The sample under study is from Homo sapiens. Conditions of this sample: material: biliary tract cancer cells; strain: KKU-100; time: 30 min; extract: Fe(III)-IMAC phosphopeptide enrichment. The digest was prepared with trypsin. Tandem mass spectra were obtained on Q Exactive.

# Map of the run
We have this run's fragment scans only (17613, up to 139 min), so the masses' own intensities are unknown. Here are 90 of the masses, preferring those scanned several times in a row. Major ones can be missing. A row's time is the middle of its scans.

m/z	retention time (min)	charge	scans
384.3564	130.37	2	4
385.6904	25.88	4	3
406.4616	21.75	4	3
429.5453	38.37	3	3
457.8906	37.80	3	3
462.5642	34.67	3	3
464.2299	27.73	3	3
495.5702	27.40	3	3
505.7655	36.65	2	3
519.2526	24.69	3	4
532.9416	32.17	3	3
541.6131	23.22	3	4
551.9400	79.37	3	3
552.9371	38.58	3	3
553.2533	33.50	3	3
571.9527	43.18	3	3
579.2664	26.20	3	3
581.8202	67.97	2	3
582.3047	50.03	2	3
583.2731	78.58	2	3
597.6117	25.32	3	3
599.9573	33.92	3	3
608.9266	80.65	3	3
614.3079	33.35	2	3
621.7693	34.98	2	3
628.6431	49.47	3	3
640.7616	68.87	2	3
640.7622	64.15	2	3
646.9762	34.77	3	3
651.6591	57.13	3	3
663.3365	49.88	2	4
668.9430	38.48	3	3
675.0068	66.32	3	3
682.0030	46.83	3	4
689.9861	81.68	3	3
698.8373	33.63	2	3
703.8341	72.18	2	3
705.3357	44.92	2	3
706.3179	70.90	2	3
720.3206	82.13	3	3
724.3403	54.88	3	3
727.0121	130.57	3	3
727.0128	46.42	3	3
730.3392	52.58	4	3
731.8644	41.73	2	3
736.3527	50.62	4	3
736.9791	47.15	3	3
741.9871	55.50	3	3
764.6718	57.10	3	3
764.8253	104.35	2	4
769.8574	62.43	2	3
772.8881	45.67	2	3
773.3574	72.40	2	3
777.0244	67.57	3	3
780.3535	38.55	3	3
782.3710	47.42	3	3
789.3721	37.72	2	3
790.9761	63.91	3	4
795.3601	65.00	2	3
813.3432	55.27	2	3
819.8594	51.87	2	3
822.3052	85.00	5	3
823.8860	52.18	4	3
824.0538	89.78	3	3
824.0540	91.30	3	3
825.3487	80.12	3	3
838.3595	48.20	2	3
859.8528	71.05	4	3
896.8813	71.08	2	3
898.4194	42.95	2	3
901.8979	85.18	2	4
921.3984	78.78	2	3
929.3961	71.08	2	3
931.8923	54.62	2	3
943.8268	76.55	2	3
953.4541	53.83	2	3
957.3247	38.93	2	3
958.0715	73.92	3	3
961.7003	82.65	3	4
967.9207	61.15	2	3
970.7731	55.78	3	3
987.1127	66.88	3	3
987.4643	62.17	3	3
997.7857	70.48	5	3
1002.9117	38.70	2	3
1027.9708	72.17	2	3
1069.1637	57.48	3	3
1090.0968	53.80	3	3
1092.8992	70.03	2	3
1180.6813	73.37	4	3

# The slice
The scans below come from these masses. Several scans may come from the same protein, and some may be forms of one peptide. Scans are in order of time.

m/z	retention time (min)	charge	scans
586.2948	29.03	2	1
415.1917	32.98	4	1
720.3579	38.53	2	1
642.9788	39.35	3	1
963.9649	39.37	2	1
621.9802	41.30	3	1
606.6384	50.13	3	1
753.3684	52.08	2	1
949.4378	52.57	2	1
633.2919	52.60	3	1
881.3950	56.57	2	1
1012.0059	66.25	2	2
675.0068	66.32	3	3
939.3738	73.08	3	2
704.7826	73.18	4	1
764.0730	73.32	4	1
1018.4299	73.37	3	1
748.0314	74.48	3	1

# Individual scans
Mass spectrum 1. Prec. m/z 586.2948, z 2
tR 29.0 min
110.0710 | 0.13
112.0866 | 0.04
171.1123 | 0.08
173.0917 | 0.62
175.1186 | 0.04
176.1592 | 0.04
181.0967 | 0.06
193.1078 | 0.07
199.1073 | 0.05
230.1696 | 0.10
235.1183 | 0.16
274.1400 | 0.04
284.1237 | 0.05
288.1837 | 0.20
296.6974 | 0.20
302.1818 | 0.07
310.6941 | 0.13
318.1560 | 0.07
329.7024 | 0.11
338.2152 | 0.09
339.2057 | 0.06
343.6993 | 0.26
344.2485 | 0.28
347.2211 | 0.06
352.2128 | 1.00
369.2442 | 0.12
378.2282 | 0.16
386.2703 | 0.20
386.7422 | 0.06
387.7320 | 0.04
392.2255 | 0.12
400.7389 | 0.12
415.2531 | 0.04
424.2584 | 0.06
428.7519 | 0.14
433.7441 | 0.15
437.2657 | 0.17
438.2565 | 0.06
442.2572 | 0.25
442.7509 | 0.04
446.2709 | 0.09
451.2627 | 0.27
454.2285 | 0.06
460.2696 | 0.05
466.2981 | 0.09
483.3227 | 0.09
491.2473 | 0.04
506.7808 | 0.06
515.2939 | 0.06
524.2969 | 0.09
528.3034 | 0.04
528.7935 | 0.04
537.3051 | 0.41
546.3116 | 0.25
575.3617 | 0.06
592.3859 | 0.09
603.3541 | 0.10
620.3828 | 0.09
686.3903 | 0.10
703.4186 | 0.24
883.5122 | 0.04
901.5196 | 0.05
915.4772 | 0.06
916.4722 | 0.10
Peak assignments: H immonium = 110.07 | R-NH3 immonium = 112.09 | int. PT-CO = 171.11 | y2+ = 173.09 | int. PT-H2O = 181.10 | int. PT = 199.11 | whole tag = 230.17 | int. PH = 235.12 | y3+ = 274.14 | b4-H3PO4++ = 352.21 | b1+ = 386.27 | b5-H3PO4++ = 400.74 | b6-H3PO4++ = 451.26 | y5-H3PO4+ = 454.23 | b2-NH3+ = 466.30 | b2+ = 483.32 | b6-H2O++ = 491.25 | prec-H3PO4++ = 537.31 | a3+ = 592.39 | b3-NH3+ = 603.35 | b3+ = 620.38 | b4-H3PO4+ = 703.42 | b6-H3PO4+ = 901.52
Putative peptide: (+229.16)-RPHT(+79.97)PTPG (confident)

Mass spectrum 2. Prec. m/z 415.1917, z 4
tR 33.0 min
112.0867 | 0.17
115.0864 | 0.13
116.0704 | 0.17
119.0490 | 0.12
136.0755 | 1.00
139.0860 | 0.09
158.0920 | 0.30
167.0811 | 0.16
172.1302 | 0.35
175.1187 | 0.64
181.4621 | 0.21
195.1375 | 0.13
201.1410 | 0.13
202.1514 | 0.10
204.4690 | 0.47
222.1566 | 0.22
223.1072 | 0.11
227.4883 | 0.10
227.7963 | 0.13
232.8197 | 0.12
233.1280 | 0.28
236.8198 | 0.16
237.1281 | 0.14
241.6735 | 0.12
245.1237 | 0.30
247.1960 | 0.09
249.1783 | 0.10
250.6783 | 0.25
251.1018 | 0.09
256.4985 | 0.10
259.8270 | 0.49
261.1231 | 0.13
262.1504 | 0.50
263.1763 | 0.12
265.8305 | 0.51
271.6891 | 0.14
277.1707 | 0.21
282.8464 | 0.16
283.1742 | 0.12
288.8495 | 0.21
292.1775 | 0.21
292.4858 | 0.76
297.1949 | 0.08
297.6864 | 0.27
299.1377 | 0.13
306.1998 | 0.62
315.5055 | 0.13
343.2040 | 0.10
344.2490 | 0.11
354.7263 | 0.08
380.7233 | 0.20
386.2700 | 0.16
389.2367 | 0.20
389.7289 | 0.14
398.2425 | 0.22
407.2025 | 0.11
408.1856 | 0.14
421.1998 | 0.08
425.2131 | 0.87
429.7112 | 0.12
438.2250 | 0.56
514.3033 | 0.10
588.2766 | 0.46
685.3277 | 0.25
Peak assignments: R-NH3 immonium = 112.09 | Y immonium = 136.08 | y1-NH3+ = 158.09 | y1+ = 175.12 | b2+++ = 181.46 | int. YS-CO = 223.11 | int. PY-CO = 233.13 | b3+++ = 237.13 | y2-NH3+ = 245.12 | int. YS = 251.10 | int. PY = 261.12 | y2+ = 262.15 | b2-NH3++ = 263.18 | b2++ = 271.69 | b3-H3PO4++ = 306.20 | b4-H3PO4++ = 354.73 | b1+ = 386.27 | y3-H2O+ = 407.20 | y3-NH3+ = 408.19 | y3+ = 425.21 | b5-H3PO4++ = 438.23 | y4+ = 588.28 | y5+ = 685.33
Putative peptide: (+229.16)-RRS(+79.97)PS(+79.97)PYYSR (confident)

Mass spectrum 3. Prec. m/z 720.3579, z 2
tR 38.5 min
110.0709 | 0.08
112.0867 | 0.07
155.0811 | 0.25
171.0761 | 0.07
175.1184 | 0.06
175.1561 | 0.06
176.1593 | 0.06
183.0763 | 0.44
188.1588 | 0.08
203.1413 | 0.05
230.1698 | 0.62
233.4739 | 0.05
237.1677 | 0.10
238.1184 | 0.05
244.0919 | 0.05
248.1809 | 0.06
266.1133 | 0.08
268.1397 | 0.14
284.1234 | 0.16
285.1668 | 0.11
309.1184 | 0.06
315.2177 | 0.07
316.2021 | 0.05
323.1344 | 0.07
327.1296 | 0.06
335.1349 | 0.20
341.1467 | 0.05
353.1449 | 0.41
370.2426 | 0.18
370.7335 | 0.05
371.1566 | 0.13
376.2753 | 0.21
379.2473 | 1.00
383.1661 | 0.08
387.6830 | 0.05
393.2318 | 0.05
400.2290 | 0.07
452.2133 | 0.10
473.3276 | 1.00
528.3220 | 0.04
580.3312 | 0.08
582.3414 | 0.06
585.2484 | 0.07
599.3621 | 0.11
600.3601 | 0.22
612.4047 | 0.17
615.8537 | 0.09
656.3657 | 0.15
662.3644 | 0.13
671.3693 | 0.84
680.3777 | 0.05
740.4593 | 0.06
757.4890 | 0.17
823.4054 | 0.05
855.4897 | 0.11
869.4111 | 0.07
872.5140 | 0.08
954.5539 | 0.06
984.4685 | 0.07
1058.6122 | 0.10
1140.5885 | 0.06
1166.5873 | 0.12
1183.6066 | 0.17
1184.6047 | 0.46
Peak assignments: R-NH3 immonium = 112.09 | b2-H3PO4+ = 183.08 | whole tag = 230.17 | b3-H3PO4+ = 284.12 | b4-H3PO4+ = 371.16 | y1+ = 376.28 | y2+ = 473.33 | y8++ = 580.33 | b6-H3PO4+ = 585.25 | y3-NH3+ = 612.40 | y9++ = 615.85 | prec-H3PO4++ = 671.37 | y4-NH3+ = 740.46 | y4+ = 757.49 | y5-NH3+ = 855.49 | b8-H3PO4+ = 869.41 | y5+ = 872.51 | y6-NH3+ = 954.55 | y7+ = 1058.61
Putative peptide: (+42.01)-S(+79.97)ATSVDQRPK(+229.16) (confident)

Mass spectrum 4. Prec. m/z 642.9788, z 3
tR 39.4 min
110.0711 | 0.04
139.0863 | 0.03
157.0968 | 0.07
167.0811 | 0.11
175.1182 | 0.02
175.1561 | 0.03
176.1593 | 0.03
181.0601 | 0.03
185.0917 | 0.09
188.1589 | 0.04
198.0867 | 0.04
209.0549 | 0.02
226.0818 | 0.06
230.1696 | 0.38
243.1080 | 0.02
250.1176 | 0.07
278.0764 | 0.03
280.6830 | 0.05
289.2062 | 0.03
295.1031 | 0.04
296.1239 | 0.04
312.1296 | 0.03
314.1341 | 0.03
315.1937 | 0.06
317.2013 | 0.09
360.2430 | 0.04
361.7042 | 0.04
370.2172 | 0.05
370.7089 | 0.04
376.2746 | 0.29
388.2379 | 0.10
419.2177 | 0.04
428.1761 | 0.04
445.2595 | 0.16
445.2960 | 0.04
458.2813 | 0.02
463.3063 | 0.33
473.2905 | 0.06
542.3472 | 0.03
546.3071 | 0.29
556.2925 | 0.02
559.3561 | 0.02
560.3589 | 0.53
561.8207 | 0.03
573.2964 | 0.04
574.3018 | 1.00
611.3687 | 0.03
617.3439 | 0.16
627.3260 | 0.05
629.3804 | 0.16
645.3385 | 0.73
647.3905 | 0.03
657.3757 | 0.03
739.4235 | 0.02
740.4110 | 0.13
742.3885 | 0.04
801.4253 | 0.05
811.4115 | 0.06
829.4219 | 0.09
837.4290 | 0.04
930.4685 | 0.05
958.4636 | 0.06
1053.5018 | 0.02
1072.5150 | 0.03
Peak assignments: int. PS-CO = 157.10 | int. PS-H2O = 167.08 | int. PS = 185.09 | whole tag = 230.17 | int. NQ = 243.11 | y3++ = 280.68 | a1+ = 289.21 | int. PSE-H2O = 296.12 | int. PSE = 314.13 | y4-H3PO4++ = 315.19 | b1+ = 317.20 | a2+ = 360.24 | y1+ = 376.27 | b2+ = 388.24 | int. PSEN = 428.18 | b3+ = 445.26 | y2-H2O+ = 445.30 | y2+ = 463.31 | y3-H2O+ = 542.35 | a4+ = 546.31 | b4-H2O+ = 556.29 | y3+ = 560.36 | b4+ = 574.30 | a5+ = 617.34 | b5-H2O+ = 627.33 | y4-H3PO4+ = 629.38 | b5+ = 645.34 | b6+ = 742.39 | a7+ = 801.43 | b7-H2O+ = 811.41 | b7+ = 829.42 | a8+ = 930.47 | b8+ = 958.46 | b9+ = 1072.52
Putative peptide: (+229.16)-SAGEAPSENQS(+79.97)PSK(+229.16) (confident)

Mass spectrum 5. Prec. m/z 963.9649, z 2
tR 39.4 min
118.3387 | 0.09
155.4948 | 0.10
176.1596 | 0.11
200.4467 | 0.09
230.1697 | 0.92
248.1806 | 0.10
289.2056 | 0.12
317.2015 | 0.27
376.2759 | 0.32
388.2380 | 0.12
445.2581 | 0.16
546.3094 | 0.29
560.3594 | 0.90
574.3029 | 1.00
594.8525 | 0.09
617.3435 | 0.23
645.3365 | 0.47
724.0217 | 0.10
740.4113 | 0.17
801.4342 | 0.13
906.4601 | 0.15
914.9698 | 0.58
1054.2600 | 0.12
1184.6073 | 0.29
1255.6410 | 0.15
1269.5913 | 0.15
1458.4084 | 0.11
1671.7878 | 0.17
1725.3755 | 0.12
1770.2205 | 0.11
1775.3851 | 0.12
The same neutral mass as scan 4, at another charge and at about the same time. Shared peaks include scan 4's b1+, b2+, b3+, b4+, b5+, y1+ and y3+.
Peak assignments: whole tag = 230.17 | a1+ = 289.21 | b1+ = 317.20 | y1+ = 376.28 | b2+ = 388.24 | b3+ = 445.26 | a4+ = 546.31 | y3+ = 560.36 | b4+ = 574.30 | a5+ = 617.34 | b5+ = 645.34 | prec-H3PO4++ = 914.97 | y9-H3PO4+ = 1184.61 | y10-H3PO4+ = 1255.64 | b11-H3PO4+ = 1269.59
Putative peptide: (+229.16)-SAGEAPSENQS(+79.97)PSK(+229.16) (probable); (+229.16)-SAGEAPS(+79.97)ENQSPSK(+229.16) (unlikely)

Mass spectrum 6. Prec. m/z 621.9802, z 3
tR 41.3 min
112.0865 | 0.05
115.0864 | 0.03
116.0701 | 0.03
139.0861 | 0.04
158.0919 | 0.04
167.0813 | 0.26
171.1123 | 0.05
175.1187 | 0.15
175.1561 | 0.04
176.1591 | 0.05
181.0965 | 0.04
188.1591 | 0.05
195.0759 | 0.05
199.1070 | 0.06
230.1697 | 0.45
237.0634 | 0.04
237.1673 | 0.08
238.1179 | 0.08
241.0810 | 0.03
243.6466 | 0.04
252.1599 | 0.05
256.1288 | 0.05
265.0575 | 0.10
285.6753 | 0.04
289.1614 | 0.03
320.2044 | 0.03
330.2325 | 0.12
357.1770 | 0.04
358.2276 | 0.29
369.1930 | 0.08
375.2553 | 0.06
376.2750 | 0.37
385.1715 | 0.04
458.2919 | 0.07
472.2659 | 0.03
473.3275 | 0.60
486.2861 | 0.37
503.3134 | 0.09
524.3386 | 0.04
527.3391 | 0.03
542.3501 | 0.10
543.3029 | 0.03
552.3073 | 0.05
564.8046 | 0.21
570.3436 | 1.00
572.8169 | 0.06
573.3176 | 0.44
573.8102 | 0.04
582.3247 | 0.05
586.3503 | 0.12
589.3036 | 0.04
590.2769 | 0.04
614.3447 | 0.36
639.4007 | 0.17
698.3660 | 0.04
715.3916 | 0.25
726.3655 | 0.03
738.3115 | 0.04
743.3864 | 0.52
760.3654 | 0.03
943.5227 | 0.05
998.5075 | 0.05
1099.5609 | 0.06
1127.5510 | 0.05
Peak assignments: int. PT-CO = 171.11 | int. PT-H2O = 181.10 | int. PT = 199.11 | whole tag = 230.17 | int. PS(+79.97)-CO = 237.06 | y2++ = 237.17 | int. PTG-H2O = 238.12 | int. PTG = 256.13 | int. PS(+79.97) = 265.06 | y4-H3PO4++ = 320.20 | a1+ = 330.23 | b1+ = 358.23 | y4++ = 369.19 | y1+ = 376.28 | int. EPTG = 385.17 | a2+ = 458.29 | y2+ = 473.33 | b2+ = 486.29 | y3-H3PO4+ = 542.35 | a3+ = 586.35 | b3+ = 614.34 | y4-H3PO4+ = 639.40 | a4+ = 715.39 | b4-NH3+ = 726.37 | b4+ = 743.39 | b7+ = 998.51 | a8+ = 1099.56 | b8+ = 1127.55
Putative peptide: (+229.16)-QQQEPTGEPS(+79.97)PK(+229.16) (confident)

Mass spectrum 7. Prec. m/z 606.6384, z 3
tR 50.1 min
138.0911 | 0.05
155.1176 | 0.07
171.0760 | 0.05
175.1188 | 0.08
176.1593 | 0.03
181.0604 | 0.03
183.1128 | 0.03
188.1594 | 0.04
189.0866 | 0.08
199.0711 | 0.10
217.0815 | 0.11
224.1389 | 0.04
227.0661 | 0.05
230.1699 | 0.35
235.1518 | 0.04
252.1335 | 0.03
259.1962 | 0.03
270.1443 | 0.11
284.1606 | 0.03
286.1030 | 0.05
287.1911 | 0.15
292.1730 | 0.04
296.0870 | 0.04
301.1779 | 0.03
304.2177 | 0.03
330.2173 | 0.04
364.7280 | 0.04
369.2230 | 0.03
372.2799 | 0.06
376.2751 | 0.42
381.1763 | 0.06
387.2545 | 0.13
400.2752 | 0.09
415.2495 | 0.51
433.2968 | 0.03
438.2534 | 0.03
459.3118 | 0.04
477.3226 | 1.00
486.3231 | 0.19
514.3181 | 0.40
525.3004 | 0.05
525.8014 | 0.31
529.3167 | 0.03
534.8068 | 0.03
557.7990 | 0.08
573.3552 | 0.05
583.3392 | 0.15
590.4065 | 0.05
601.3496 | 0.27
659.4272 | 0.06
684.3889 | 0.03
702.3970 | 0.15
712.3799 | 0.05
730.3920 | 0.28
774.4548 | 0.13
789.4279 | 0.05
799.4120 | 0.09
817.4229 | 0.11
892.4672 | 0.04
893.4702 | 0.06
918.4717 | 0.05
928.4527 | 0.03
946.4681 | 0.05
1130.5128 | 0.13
Peak assignments: int. SE-CO = 189.09 | int. SE-H2O = 199.07 | int. SE = 217.08 | whole tag = 230.17 | a1+ = 259.20 | b1+ = 287.19 | y4-H3PO4++ = 330.22 | y1+ = 376.28 | a2+ = 387.25 | b2+ = 415.25 | y2-H2O+ = 459.31 | y2+ = 477.32 | a3+ = 486.32 | b3+ = 514.32 | a4+ = 573.36 | b4-H2O+ = 583.34 | y3+ = 590.41 | b4+ = 601.35 | y4-H3PO4+ = 659.43 | a5+ = 702.40 | b5-H2O+ = 712.38 | b5+ = 730.39 | y5-H3PO4+ = 774.45 | a6+ = 789.43 | b6-H2O+ = 799.41 | b6+ = 817.42 | a7+ = 918.47 | b7-H2O+ = 928.45 | b7+ = 946.47 | b9-H3PO4+ = 1130.51
Putative peptide: (+229.16)-GQVSESEDS(+79.97)ITK(+229.16) (confident)

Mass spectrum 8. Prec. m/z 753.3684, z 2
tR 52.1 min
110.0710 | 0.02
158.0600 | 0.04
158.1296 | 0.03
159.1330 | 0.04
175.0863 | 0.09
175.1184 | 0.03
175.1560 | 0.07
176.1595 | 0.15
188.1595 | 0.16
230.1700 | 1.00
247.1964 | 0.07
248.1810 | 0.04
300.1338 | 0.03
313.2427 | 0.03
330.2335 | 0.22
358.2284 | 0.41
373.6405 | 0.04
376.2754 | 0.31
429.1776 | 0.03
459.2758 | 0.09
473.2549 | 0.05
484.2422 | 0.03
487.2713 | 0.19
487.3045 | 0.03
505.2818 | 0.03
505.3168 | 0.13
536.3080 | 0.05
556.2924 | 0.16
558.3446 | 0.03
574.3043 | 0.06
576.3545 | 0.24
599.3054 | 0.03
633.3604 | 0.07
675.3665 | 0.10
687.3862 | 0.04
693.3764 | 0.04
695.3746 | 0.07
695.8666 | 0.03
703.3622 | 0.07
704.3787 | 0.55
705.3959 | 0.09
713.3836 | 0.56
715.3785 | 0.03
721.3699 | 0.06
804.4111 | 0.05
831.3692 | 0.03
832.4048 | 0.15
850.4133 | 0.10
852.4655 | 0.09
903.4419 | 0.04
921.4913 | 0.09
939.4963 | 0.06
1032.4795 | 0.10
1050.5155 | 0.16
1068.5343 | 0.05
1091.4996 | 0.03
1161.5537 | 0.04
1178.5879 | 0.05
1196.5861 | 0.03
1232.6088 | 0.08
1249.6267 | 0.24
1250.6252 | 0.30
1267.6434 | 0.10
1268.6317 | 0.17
Peak assignments: whole tag = 230.17 | a1+ = 330.23 | b1+ = 358.23 | y1+ = 376.28 | a2+ = 459.28 | b2+ = 487.27 | y2-H2O+ = 487.30 | y2+ = 505.32 | b3-H3PO4+ = 556.29 | y3-H2O+ = 558.34 | y3+ = 576.35 | y4-H2O+ = 687.39 | b4-H3PO4+ = 703.36 | prec-H3PO4++ = 704.38 | y4+ = 705.40 | b5-H3PO4+ = 832.40 | y5+ = 852.47 | b6-H3PO4+ = 903.44 | y6-H3PO4+ = 921.49 | b7-H3PO4+ = 1032.48
Putative peptide: (+229.16)-QES(+79.97)FEAEK(+229.16) (confident)

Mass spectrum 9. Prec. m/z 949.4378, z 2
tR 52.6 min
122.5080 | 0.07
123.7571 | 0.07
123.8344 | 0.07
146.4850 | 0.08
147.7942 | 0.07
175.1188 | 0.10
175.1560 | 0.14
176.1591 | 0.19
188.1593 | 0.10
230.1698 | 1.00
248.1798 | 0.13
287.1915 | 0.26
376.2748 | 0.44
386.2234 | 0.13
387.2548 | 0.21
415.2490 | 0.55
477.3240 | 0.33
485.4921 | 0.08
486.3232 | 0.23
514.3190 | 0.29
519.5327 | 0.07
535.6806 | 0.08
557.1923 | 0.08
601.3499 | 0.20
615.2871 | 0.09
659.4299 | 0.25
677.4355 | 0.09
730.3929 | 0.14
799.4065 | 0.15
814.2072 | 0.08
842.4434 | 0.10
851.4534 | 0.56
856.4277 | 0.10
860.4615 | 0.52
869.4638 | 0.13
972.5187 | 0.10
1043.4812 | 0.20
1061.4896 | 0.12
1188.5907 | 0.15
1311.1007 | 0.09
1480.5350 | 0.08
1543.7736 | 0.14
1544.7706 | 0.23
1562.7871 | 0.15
Relative to scan 7, the neutral mass is about 79.97 Da heavier. Recurring here: scan 7's b1+, b2+, b3+, b4+, b5+, y1+ and y2+.
Peak assignments: whole tag = 230.17 | b1+ = 287.19 | y1+ = 376.27 | a2+ = 387.25 | b2+ = 415.25 | y2+ = 477.32 | a3+ = 486.32 | b3+ = 514.32 | b4+ = 601.35 | y4-H3PO4+ = 659.43 | b5+ = 730.39 | b6-H3PO4+ = 799.41 | b8-H3PO4+ = 1043.48
Putative peptide: (+229.16)-GQVSES(+79.97)EDS(+79.97)ITK(+229.16) (confident)

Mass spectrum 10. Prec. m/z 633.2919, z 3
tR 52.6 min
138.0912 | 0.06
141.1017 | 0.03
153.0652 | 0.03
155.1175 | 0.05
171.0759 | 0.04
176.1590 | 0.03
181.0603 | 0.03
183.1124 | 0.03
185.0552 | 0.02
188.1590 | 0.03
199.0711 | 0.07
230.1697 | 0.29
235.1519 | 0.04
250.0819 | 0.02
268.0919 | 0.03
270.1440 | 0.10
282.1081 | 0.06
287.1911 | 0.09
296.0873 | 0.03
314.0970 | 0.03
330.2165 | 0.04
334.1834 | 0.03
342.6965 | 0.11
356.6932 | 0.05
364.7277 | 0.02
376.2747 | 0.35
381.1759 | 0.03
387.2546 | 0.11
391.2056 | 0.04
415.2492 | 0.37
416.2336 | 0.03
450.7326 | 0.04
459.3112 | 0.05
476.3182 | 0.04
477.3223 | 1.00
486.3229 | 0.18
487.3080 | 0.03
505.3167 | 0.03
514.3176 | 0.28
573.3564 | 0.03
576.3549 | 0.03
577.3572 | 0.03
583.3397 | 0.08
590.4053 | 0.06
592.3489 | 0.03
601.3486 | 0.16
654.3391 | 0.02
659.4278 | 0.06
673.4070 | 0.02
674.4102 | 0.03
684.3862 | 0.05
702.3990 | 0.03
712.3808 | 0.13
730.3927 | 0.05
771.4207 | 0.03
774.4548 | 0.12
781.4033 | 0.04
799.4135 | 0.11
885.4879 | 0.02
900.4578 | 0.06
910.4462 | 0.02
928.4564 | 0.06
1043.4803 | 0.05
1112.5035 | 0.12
Same neutral mass as scan 9, at another charge and at about the same time. Recurring here: scan 9's b1+, b2+, b3+, b4+, b5+, y1+ and y2+.
Peak assignments: whole tag = 230.17 | b1+ = 287.19 | y4-H3PO4++ = 330.22 | y1+ = 376.27 | a2+ = 387.25 | b2+ = 415.25 | y2-H2O+ = 459.31 | y2+ = 477.32 | a3+ = 486.32 | b3+ = 514.32 | a4+ = 573.36 | b4-H2O+ = 583.34 | y3+ = 590.41 | b4+ = 601.35 | y4-H3PO4+ = 659.43 | a5+ = 702.40 | b5-H2O+ = 712.38 | b5+ = 730.39 | y5-H3PO4+ = 774.45 | b6-H3PO4+ = 799.41 | b7-H3PO4+ = 928.46 | b8-H3PO4+ = 1043.48
Putative peptide: (+229.16)-GQVSES(+79.97)EDS(+79.97)ITK(+229.16) (confident)

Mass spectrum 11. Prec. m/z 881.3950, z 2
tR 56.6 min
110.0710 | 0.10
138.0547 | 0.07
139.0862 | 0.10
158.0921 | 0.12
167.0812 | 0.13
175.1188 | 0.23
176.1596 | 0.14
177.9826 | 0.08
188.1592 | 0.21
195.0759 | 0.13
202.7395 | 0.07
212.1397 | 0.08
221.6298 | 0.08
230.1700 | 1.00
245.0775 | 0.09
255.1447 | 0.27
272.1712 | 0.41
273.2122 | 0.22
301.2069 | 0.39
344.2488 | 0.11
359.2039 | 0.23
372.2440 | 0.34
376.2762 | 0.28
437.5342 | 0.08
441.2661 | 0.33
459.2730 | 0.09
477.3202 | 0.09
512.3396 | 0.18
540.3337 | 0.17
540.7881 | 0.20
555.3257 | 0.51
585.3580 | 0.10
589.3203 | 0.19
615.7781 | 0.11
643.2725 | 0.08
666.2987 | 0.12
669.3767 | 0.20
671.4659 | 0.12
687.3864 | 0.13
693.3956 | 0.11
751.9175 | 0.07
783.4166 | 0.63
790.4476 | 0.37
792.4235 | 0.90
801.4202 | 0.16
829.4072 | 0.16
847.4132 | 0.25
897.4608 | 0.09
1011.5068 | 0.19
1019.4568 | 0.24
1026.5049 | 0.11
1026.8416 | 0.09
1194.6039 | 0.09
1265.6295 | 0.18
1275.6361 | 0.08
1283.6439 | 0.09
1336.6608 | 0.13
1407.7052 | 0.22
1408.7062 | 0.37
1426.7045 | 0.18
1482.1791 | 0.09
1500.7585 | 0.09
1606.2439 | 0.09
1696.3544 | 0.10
Peak assignments: y1-NH3+ = 158.09 | y1+ = 175.12 | whole tag = 230.17 | y2-NH3+ = 255.14 | y2+ = 272.17 | a1+ = 273.21 | b1+ = 301.21 | a2+ = 344.25 | y3+ = 359.20 | b2+ = 372.24 | b3-H3PO4+ = 441.27 | b4-H3PO4+ = 540.33 | y5+ = 555.33 | b5-H3PO4+ = 669.38 | b6-H3PO4+ = 829.41 | y8-H3PO4+ = 897.46 | y9-H3PO4+ = 1026.50
Putative peptide: (+229.16)-AAS(+79.97)VEC(+57.02)IS(+79.97)PVSPR (confident)

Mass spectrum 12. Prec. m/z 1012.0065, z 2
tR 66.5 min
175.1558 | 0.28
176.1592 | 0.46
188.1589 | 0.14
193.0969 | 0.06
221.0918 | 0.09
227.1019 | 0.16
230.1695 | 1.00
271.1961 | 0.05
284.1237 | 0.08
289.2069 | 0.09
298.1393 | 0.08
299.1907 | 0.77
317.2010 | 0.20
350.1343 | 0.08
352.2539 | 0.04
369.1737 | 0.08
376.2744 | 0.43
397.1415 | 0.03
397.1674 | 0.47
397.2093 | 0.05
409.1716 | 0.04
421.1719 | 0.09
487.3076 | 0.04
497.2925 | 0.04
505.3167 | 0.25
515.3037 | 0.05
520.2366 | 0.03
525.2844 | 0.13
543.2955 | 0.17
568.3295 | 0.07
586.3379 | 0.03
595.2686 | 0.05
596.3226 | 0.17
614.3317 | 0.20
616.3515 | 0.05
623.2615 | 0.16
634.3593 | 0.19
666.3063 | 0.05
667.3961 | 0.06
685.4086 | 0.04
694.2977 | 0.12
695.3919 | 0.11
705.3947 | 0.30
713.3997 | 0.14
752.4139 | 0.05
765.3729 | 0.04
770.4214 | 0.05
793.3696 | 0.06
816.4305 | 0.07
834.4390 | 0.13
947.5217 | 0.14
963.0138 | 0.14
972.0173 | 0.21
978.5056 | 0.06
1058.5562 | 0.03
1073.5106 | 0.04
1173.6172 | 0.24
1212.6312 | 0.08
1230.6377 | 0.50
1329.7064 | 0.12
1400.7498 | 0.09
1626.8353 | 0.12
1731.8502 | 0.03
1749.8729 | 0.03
Peak assignments: int. PE = 227.10 | whole tag = 230.17 | int. GPE = 284.12 | int. PEA = 298.14 | a1+ = 369.17 | y1+ = 376.27 | b1+ = 397.17 | int. PEAV = 397.21 | y2-H2O+ = 487.31 | y2+ = 505.32 | b3-H3PO4+ = 525.28 | a3+ = 595.27 | b4-H3PO4+ = 596.32 | y3-H2O+ = 616.35 | b3+ = 623.26 | y3+ = 634.36 | a4+ = 666.31 | b4+ = 694.30 | b5-H3PO4+ = 695.39 | y4+ = 705.39 | b6-H3PO4+ = 752.41 | a5+ = 765.37 | b5+ = 793.37 | y5-H2O+ = 816.43 | y5+ = 834.44 | y6+ = 947.52 | prec-H3PO4++ = 963.01 | b8-H3PO4+ = 978.51 | y7-H2O+ = 1058.56 | y8+ = 1173.62 | y9-H2O+ = 1212.63 | y9+ = 1230.64 | y10+ = 1329.71 | y11+ = 1400.75 | y13+ = 1626.84
Putative peptide: (+229.16)-S(+79.97)PEAVGPELEAEEK(+229.16) (confident)

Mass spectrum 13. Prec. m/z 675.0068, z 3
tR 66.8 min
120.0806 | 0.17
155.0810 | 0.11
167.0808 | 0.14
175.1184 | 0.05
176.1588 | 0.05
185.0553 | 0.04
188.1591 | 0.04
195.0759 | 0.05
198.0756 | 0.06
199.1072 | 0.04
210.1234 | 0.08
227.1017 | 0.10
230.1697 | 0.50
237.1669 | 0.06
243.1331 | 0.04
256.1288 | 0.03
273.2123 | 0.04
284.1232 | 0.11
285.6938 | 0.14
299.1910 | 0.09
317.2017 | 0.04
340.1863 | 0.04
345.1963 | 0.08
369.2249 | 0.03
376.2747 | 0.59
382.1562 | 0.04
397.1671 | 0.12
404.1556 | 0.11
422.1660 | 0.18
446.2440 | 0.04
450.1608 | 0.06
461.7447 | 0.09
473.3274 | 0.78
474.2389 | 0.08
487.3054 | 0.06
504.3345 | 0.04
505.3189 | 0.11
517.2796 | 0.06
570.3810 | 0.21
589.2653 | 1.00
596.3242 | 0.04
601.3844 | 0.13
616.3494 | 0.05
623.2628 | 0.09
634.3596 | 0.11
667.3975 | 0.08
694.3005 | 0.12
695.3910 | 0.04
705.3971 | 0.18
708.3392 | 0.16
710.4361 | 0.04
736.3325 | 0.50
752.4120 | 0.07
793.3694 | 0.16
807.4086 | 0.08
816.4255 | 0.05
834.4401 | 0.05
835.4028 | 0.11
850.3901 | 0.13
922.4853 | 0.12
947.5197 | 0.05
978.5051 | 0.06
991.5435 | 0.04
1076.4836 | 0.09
Same neutral mass as scan 12, at another charge and at about the same time. Shared peaks include that scan's b4+, b5+, y1+, y2+, y3+, y4+, y5+ and y6+.
Peak assignments: whole tag = 230.17 | int. GPE = 284.12 | int. PEL = 340.19 | y1+ = 376.27 | b1+ = 397.17 | y2-H2O+ = 487.31 | y2+ = 505.32 | b4-H3PO4+ = 596.32 | y3-H2O+ = 616.35 | b3+ = 623.26 | y3+ = 634.36 | b4+ = 694.30 | b5-H3PO4+ = 695.39 | y4+ = 705.40 | b6-H3PO4+ = 752.41 | b5+ = 793.37 | y5-H2O+ = 816.43 | y5+ = 834.44 | b6+ = 850.39 | y6+ = 947.52 | b8-H3PO4+ = 978.51 | b8+ = 1076.48
Putative peptide: (+229.16)-S(+79.97)PEAVGPELEAEEK(+229.16) (confident)

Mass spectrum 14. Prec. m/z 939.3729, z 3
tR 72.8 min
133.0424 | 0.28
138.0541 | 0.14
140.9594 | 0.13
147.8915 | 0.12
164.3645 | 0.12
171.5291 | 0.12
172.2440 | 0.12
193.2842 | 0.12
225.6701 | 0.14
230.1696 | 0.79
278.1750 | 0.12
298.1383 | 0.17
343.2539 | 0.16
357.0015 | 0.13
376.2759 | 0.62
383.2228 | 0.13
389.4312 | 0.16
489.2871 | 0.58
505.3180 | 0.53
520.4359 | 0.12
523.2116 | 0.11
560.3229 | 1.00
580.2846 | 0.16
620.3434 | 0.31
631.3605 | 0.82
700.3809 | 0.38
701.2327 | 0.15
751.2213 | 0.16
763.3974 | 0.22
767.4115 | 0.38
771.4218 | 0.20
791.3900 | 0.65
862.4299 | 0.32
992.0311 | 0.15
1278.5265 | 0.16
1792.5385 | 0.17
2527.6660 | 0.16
Peak assignments: C(cam) immonium = 133.04 | whole tag = 230.17 | y1+ = 376.28 | b3+ = 489.29 | y2+ = 505.32 | b4+ = 560.32 | y3+ = 620.34 | b5+ = 631.36 | a6+ = 763.40 | y4+ = 767.41 | b6+ = 791.39 | b7+ = 862.43
Putative peptide: (+229.16)-TSAAAC(+57.02)AVT(+79.97)DLS(+79.97)DDS(+79.97)DFDEK(+229.16) (probable)

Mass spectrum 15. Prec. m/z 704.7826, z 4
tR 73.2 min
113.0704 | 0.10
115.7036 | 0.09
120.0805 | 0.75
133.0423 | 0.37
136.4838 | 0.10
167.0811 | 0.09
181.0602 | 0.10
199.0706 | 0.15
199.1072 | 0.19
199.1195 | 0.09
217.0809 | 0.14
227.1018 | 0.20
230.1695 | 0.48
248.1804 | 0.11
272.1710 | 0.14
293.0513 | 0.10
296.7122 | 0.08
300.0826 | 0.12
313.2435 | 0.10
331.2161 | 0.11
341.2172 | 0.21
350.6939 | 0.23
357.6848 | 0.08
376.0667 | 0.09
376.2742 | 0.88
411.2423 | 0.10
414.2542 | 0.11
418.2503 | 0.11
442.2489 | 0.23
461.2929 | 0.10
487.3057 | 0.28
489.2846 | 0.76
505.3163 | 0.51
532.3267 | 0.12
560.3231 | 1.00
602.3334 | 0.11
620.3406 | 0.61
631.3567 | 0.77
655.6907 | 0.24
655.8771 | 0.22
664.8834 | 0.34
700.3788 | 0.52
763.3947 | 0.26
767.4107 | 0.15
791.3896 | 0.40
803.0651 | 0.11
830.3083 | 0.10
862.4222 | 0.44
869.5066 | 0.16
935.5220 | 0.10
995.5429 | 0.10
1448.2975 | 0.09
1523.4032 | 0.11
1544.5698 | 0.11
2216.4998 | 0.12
The same neutral mass as scan 14, at another charge and at about the same time. The peaks in common include scan 14's b4+, b5+, b6+, b7+, y1+, y2+, y3+ and y4+.
Peak assignments: F immonium = 120.08 | C(cam) immonium = 133.04 | whole tag = 230.17 | b1+ = 331.22 | y1+ = 376.27 | b2+ = 418.25 | a3+ = 461.29 | y2-H2O+ = 487.31 | b3+ = 489.28 | y2+ = 505.32 | a4+ = 532.33 | b4+ = 560.32 | y3-H2O+ = 602.33 | y3+ = 620.34 | b5+ = 631.36 | a6+ = 763.39 | y4+ = 767.41 | b6+ = 791.39 | b7+ = 862.42
Putative peptide: (+229.16)-TSAAAC(+57.02)AVT(+79.97)DLS(+79.97)DDS(+79.97)DFDEK(+229.16) (probable)

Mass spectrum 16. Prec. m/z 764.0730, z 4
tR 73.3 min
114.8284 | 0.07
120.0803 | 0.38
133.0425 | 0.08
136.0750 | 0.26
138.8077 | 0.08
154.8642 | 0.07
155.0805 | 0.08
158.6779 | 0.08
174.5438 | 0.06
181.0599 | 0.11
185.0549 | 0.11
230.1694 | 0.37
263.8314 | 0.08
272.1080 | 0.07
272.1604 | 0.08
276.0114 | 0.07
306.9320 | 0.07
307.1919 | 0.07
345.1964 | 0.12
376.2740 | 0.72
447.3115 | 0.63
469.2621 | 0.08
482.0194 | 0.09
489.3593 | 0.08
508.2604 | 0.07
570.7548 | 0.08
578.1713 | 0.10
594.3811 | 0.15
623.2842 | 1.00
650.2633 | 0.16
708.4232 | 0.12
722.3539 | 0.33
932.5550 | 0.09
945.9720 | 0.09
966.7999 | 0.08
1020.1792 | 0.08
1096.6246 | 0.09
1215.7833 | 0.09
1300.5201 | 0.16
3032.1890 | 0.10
Peak assignments: F immonium = 120.08 | C(cam) immonium = 133.04 | Y immonium = 136.08 | whole tag = 230.17 | b1+ = 345.20 | y1+ = 376.27 | y2+ = 447.31 | b2+ = 508.26 | y3+ = 594.38 | b3+ = 623.28 | y4+ = 708.42 | b4+ = 722.35
Putative peptide: (+229.16)-DYDVYS(+79.97)DNDIC(+57.02)SQESEDNFAK(+229.16) isolated at M+1 (unlikely); (+229.16)-DYDVY(+79.97)SDNDIC(+57.02)SQESEDNFAK(+229.16) isolated at M+1 (unlikely); (+229.16)-DYDVY(+79.97)SDN(+0.98)DIC(+57.02)SQESEDNFAK(+229.16) (unlikely); (+229.16)-DYDVYSDNDIC(+57.02)SQES(+79.97)EDNFAK(+229.16) isolated at M+1 (unlikely)

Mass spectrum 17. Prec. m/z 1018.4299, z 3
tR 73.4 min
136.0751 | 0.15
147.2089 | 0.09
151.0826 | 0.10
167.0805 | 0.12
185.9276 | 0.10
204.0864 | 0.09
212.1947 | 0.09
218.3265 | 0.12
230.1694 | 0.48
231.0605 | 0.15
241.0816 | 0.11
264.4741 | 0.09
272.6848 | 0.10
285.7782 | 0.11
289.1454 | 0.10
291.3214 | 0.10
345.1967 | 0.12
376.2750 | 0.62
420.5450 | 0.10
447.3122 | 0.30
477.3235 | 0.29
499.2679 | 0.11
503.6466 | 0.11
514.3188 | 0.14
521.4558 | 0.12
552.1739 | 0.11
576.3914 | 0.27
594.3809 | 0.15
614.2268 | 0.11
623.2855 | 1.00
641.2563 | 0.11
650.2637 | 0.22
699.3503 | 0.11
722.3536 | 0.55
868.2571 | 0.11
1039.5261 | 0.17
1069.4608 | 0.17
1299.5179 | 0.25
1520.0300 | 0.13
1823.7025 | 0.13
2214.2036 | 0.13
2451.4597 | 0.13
Peak assignments: Y immonium = 136.08 | whole tag = 230.17 | b1+ = 345.20 | y1+ = 376.28 | y2+ = 447.31 | y3+ = 594.38 | b3+ = 623.29 | b4+ = 722.35 | y7+ = 1039.53 | b7-H3PO4+ = 1069.46
Putative peptide: (+229.16)-DYDVYS(+79.97)DNDIC(+57.02)SQESEDNFAK(+229.16) isolated at M+1 (likely); (+229.16)-DYDVYSDNDIC(+57.02)S(+79.97)QESEDNFAK(+229.16) isolated at M+1 (unlikely)

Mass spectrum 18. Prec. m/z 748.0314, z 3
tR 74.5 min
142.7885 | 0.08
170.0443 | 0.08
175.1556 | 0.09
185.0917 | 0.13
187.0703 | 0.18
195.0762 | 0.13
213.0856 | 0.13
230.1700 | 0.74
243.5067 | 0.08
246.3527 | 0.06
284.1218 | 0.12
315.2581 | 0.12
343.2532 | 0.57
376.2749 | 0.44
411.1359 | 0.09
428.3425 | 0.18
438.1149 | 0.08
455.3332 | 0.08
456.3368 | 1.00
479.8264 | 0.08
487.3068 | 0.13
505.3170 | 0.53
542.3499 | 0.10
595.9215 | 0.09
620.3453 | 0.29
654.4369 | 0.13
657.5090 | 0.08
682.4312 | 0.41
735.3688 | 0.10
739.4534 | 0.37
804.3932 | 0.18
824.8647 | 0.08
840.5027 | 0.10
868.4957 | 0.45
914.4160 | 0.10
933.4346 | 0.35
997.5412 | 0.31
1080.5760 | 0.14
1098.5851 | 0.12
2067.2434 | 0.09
Peak assignments: int. EG = 187.07 | whole tag = 230.17 | int. PEG = 284.12 | a1+ = 315.26 | b1+ = 343.25 | y1+ = 376.27 | a2+ = 428.34 | b2+ = 456.34 | y2-H2O+ = 487.31 | y2+ = 505.32 | y3+ = 620.35 | a4+ = 654.44 | b4+ = 682.43 | y4+ = 735.37 | b5+ = 739.45 | y5-H3PO4+ = 804.39 | a6+ = 840.50 | b6+ = 868.50 | y6-H3PO4+ = 933.43 | b7+ = 997.54 | b8-H2O+ = 1080.58 | b8+ = 1098.59
Putative peptide: (+229.16)-LLPEGEETLES(+79.97)DDEK(+229.16) (confident)

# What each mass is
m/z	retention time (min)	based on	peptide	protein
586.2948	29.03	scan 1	(+229.16)-RPHT(+79.97)PTPG	TRA2B
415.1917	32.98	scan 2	(+229.16)-RRS(+79.97)PS(+79.97)PYYSR	TRA2B (or a close relative)
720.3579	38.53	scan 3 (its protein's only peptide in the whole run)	(+42.01)-S(+79.97)ATSVDQRPK(+229.16)	YTHDF3 (rests on one peptide)
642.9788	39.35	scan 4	(+229.16)-SAGEAPSENQS(+79.97)PSK(+229.16)	PWWP2A
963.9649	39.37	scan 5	(+229.16)-SAGEAPSENQS(+79.97)PSK(+229.16) (site uncertain)	PWWP2A
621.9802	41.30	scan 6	(+229.16)-QQQEPTGEPS(+79.97)PK(+229.16)	HMGA2
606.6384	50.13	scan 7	(+229.16)-GQVSESEDS(+79.97)ITK(+229.16)	KIF4A
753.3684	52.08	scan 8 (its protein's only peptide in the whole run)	(+229.16)-QES(+79.97)FEAEK(+229.16)	ZNF592 (rests on one peptide)
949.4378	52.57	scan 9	(+229.16)-GQVSES(+79.97)EDS(+79.97)ITK(+229.16)	KIF4A
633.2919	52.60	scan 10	(+229.16)-GQVSES(+79.97)EDS(+79.97)ITK(+229.16)	KIF4A
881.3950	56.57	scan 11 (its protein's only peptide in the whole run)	(+229.16)-AAS(+79.97)VEC(+57.02)IS(+79.97)PVSPR	SHC3 (rests on one peptide)
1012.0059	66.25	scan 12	(+229.16)-S(+79.97)PEAVGPELEAEEK(+229.16)	PWWP2A
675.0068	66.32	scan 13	(+229.16)-S(+79.97)PEAVGPELEAEEK(+229.16)	PWWP2A
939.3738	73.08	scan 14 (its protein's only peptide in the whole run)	(+229.16)-TSAAAC(+57.02)AVT(+79.97)DLS(+79.97)DDS(+79.97)DFDEK(+229.16)	UTP3 (rests on one peptide)
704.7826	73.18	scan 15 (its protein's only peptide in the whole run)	(+229.16)-TSAAAC(+57.02)AVT(+79.97)DLS(+79.97)DDS(+79.97)DFDEK(+229.16)	UTP3 (rests on one peptide)
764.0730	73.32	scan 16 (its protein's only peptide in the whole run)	(+229.16)-DYDVYS(+79.97)DNDIC(+57.02)SQESEDNFAK(+229.16) isolated at M+1 (only a guess)	ZC3H8, if the peptide is right (rests on one peptide)
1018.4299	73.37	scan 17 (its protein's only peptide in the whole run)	(+229.16)-DYDVYS(+79.97)DNDIC(+57.02)SQESEDNFAK(+229.16) isolated at M+1 (site uncertain)	ZC3H8 (rests on one peptide)
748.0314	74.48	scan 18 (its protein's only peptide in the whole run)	(+229.16)-LLPEGEETLES(+79.97)DDEK(+229.16)	C1orf52 (rests on one peptide)

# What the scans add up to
- Scans 1 and 2: 2 peptides of Transformer-2 protein homolog beta (TRA2B, P62995). These scans cover residues 198-205 and 262-271 of its 288 residues. 1 of the peptides could also come from a close relative.
- Scans 4, 5, 12 and 13: 2 peptides of PWWP domain-containing protein 2A (PWWP2A, Q96N64). These scans cover residues 81-94 and 515-528 of its 755 residues.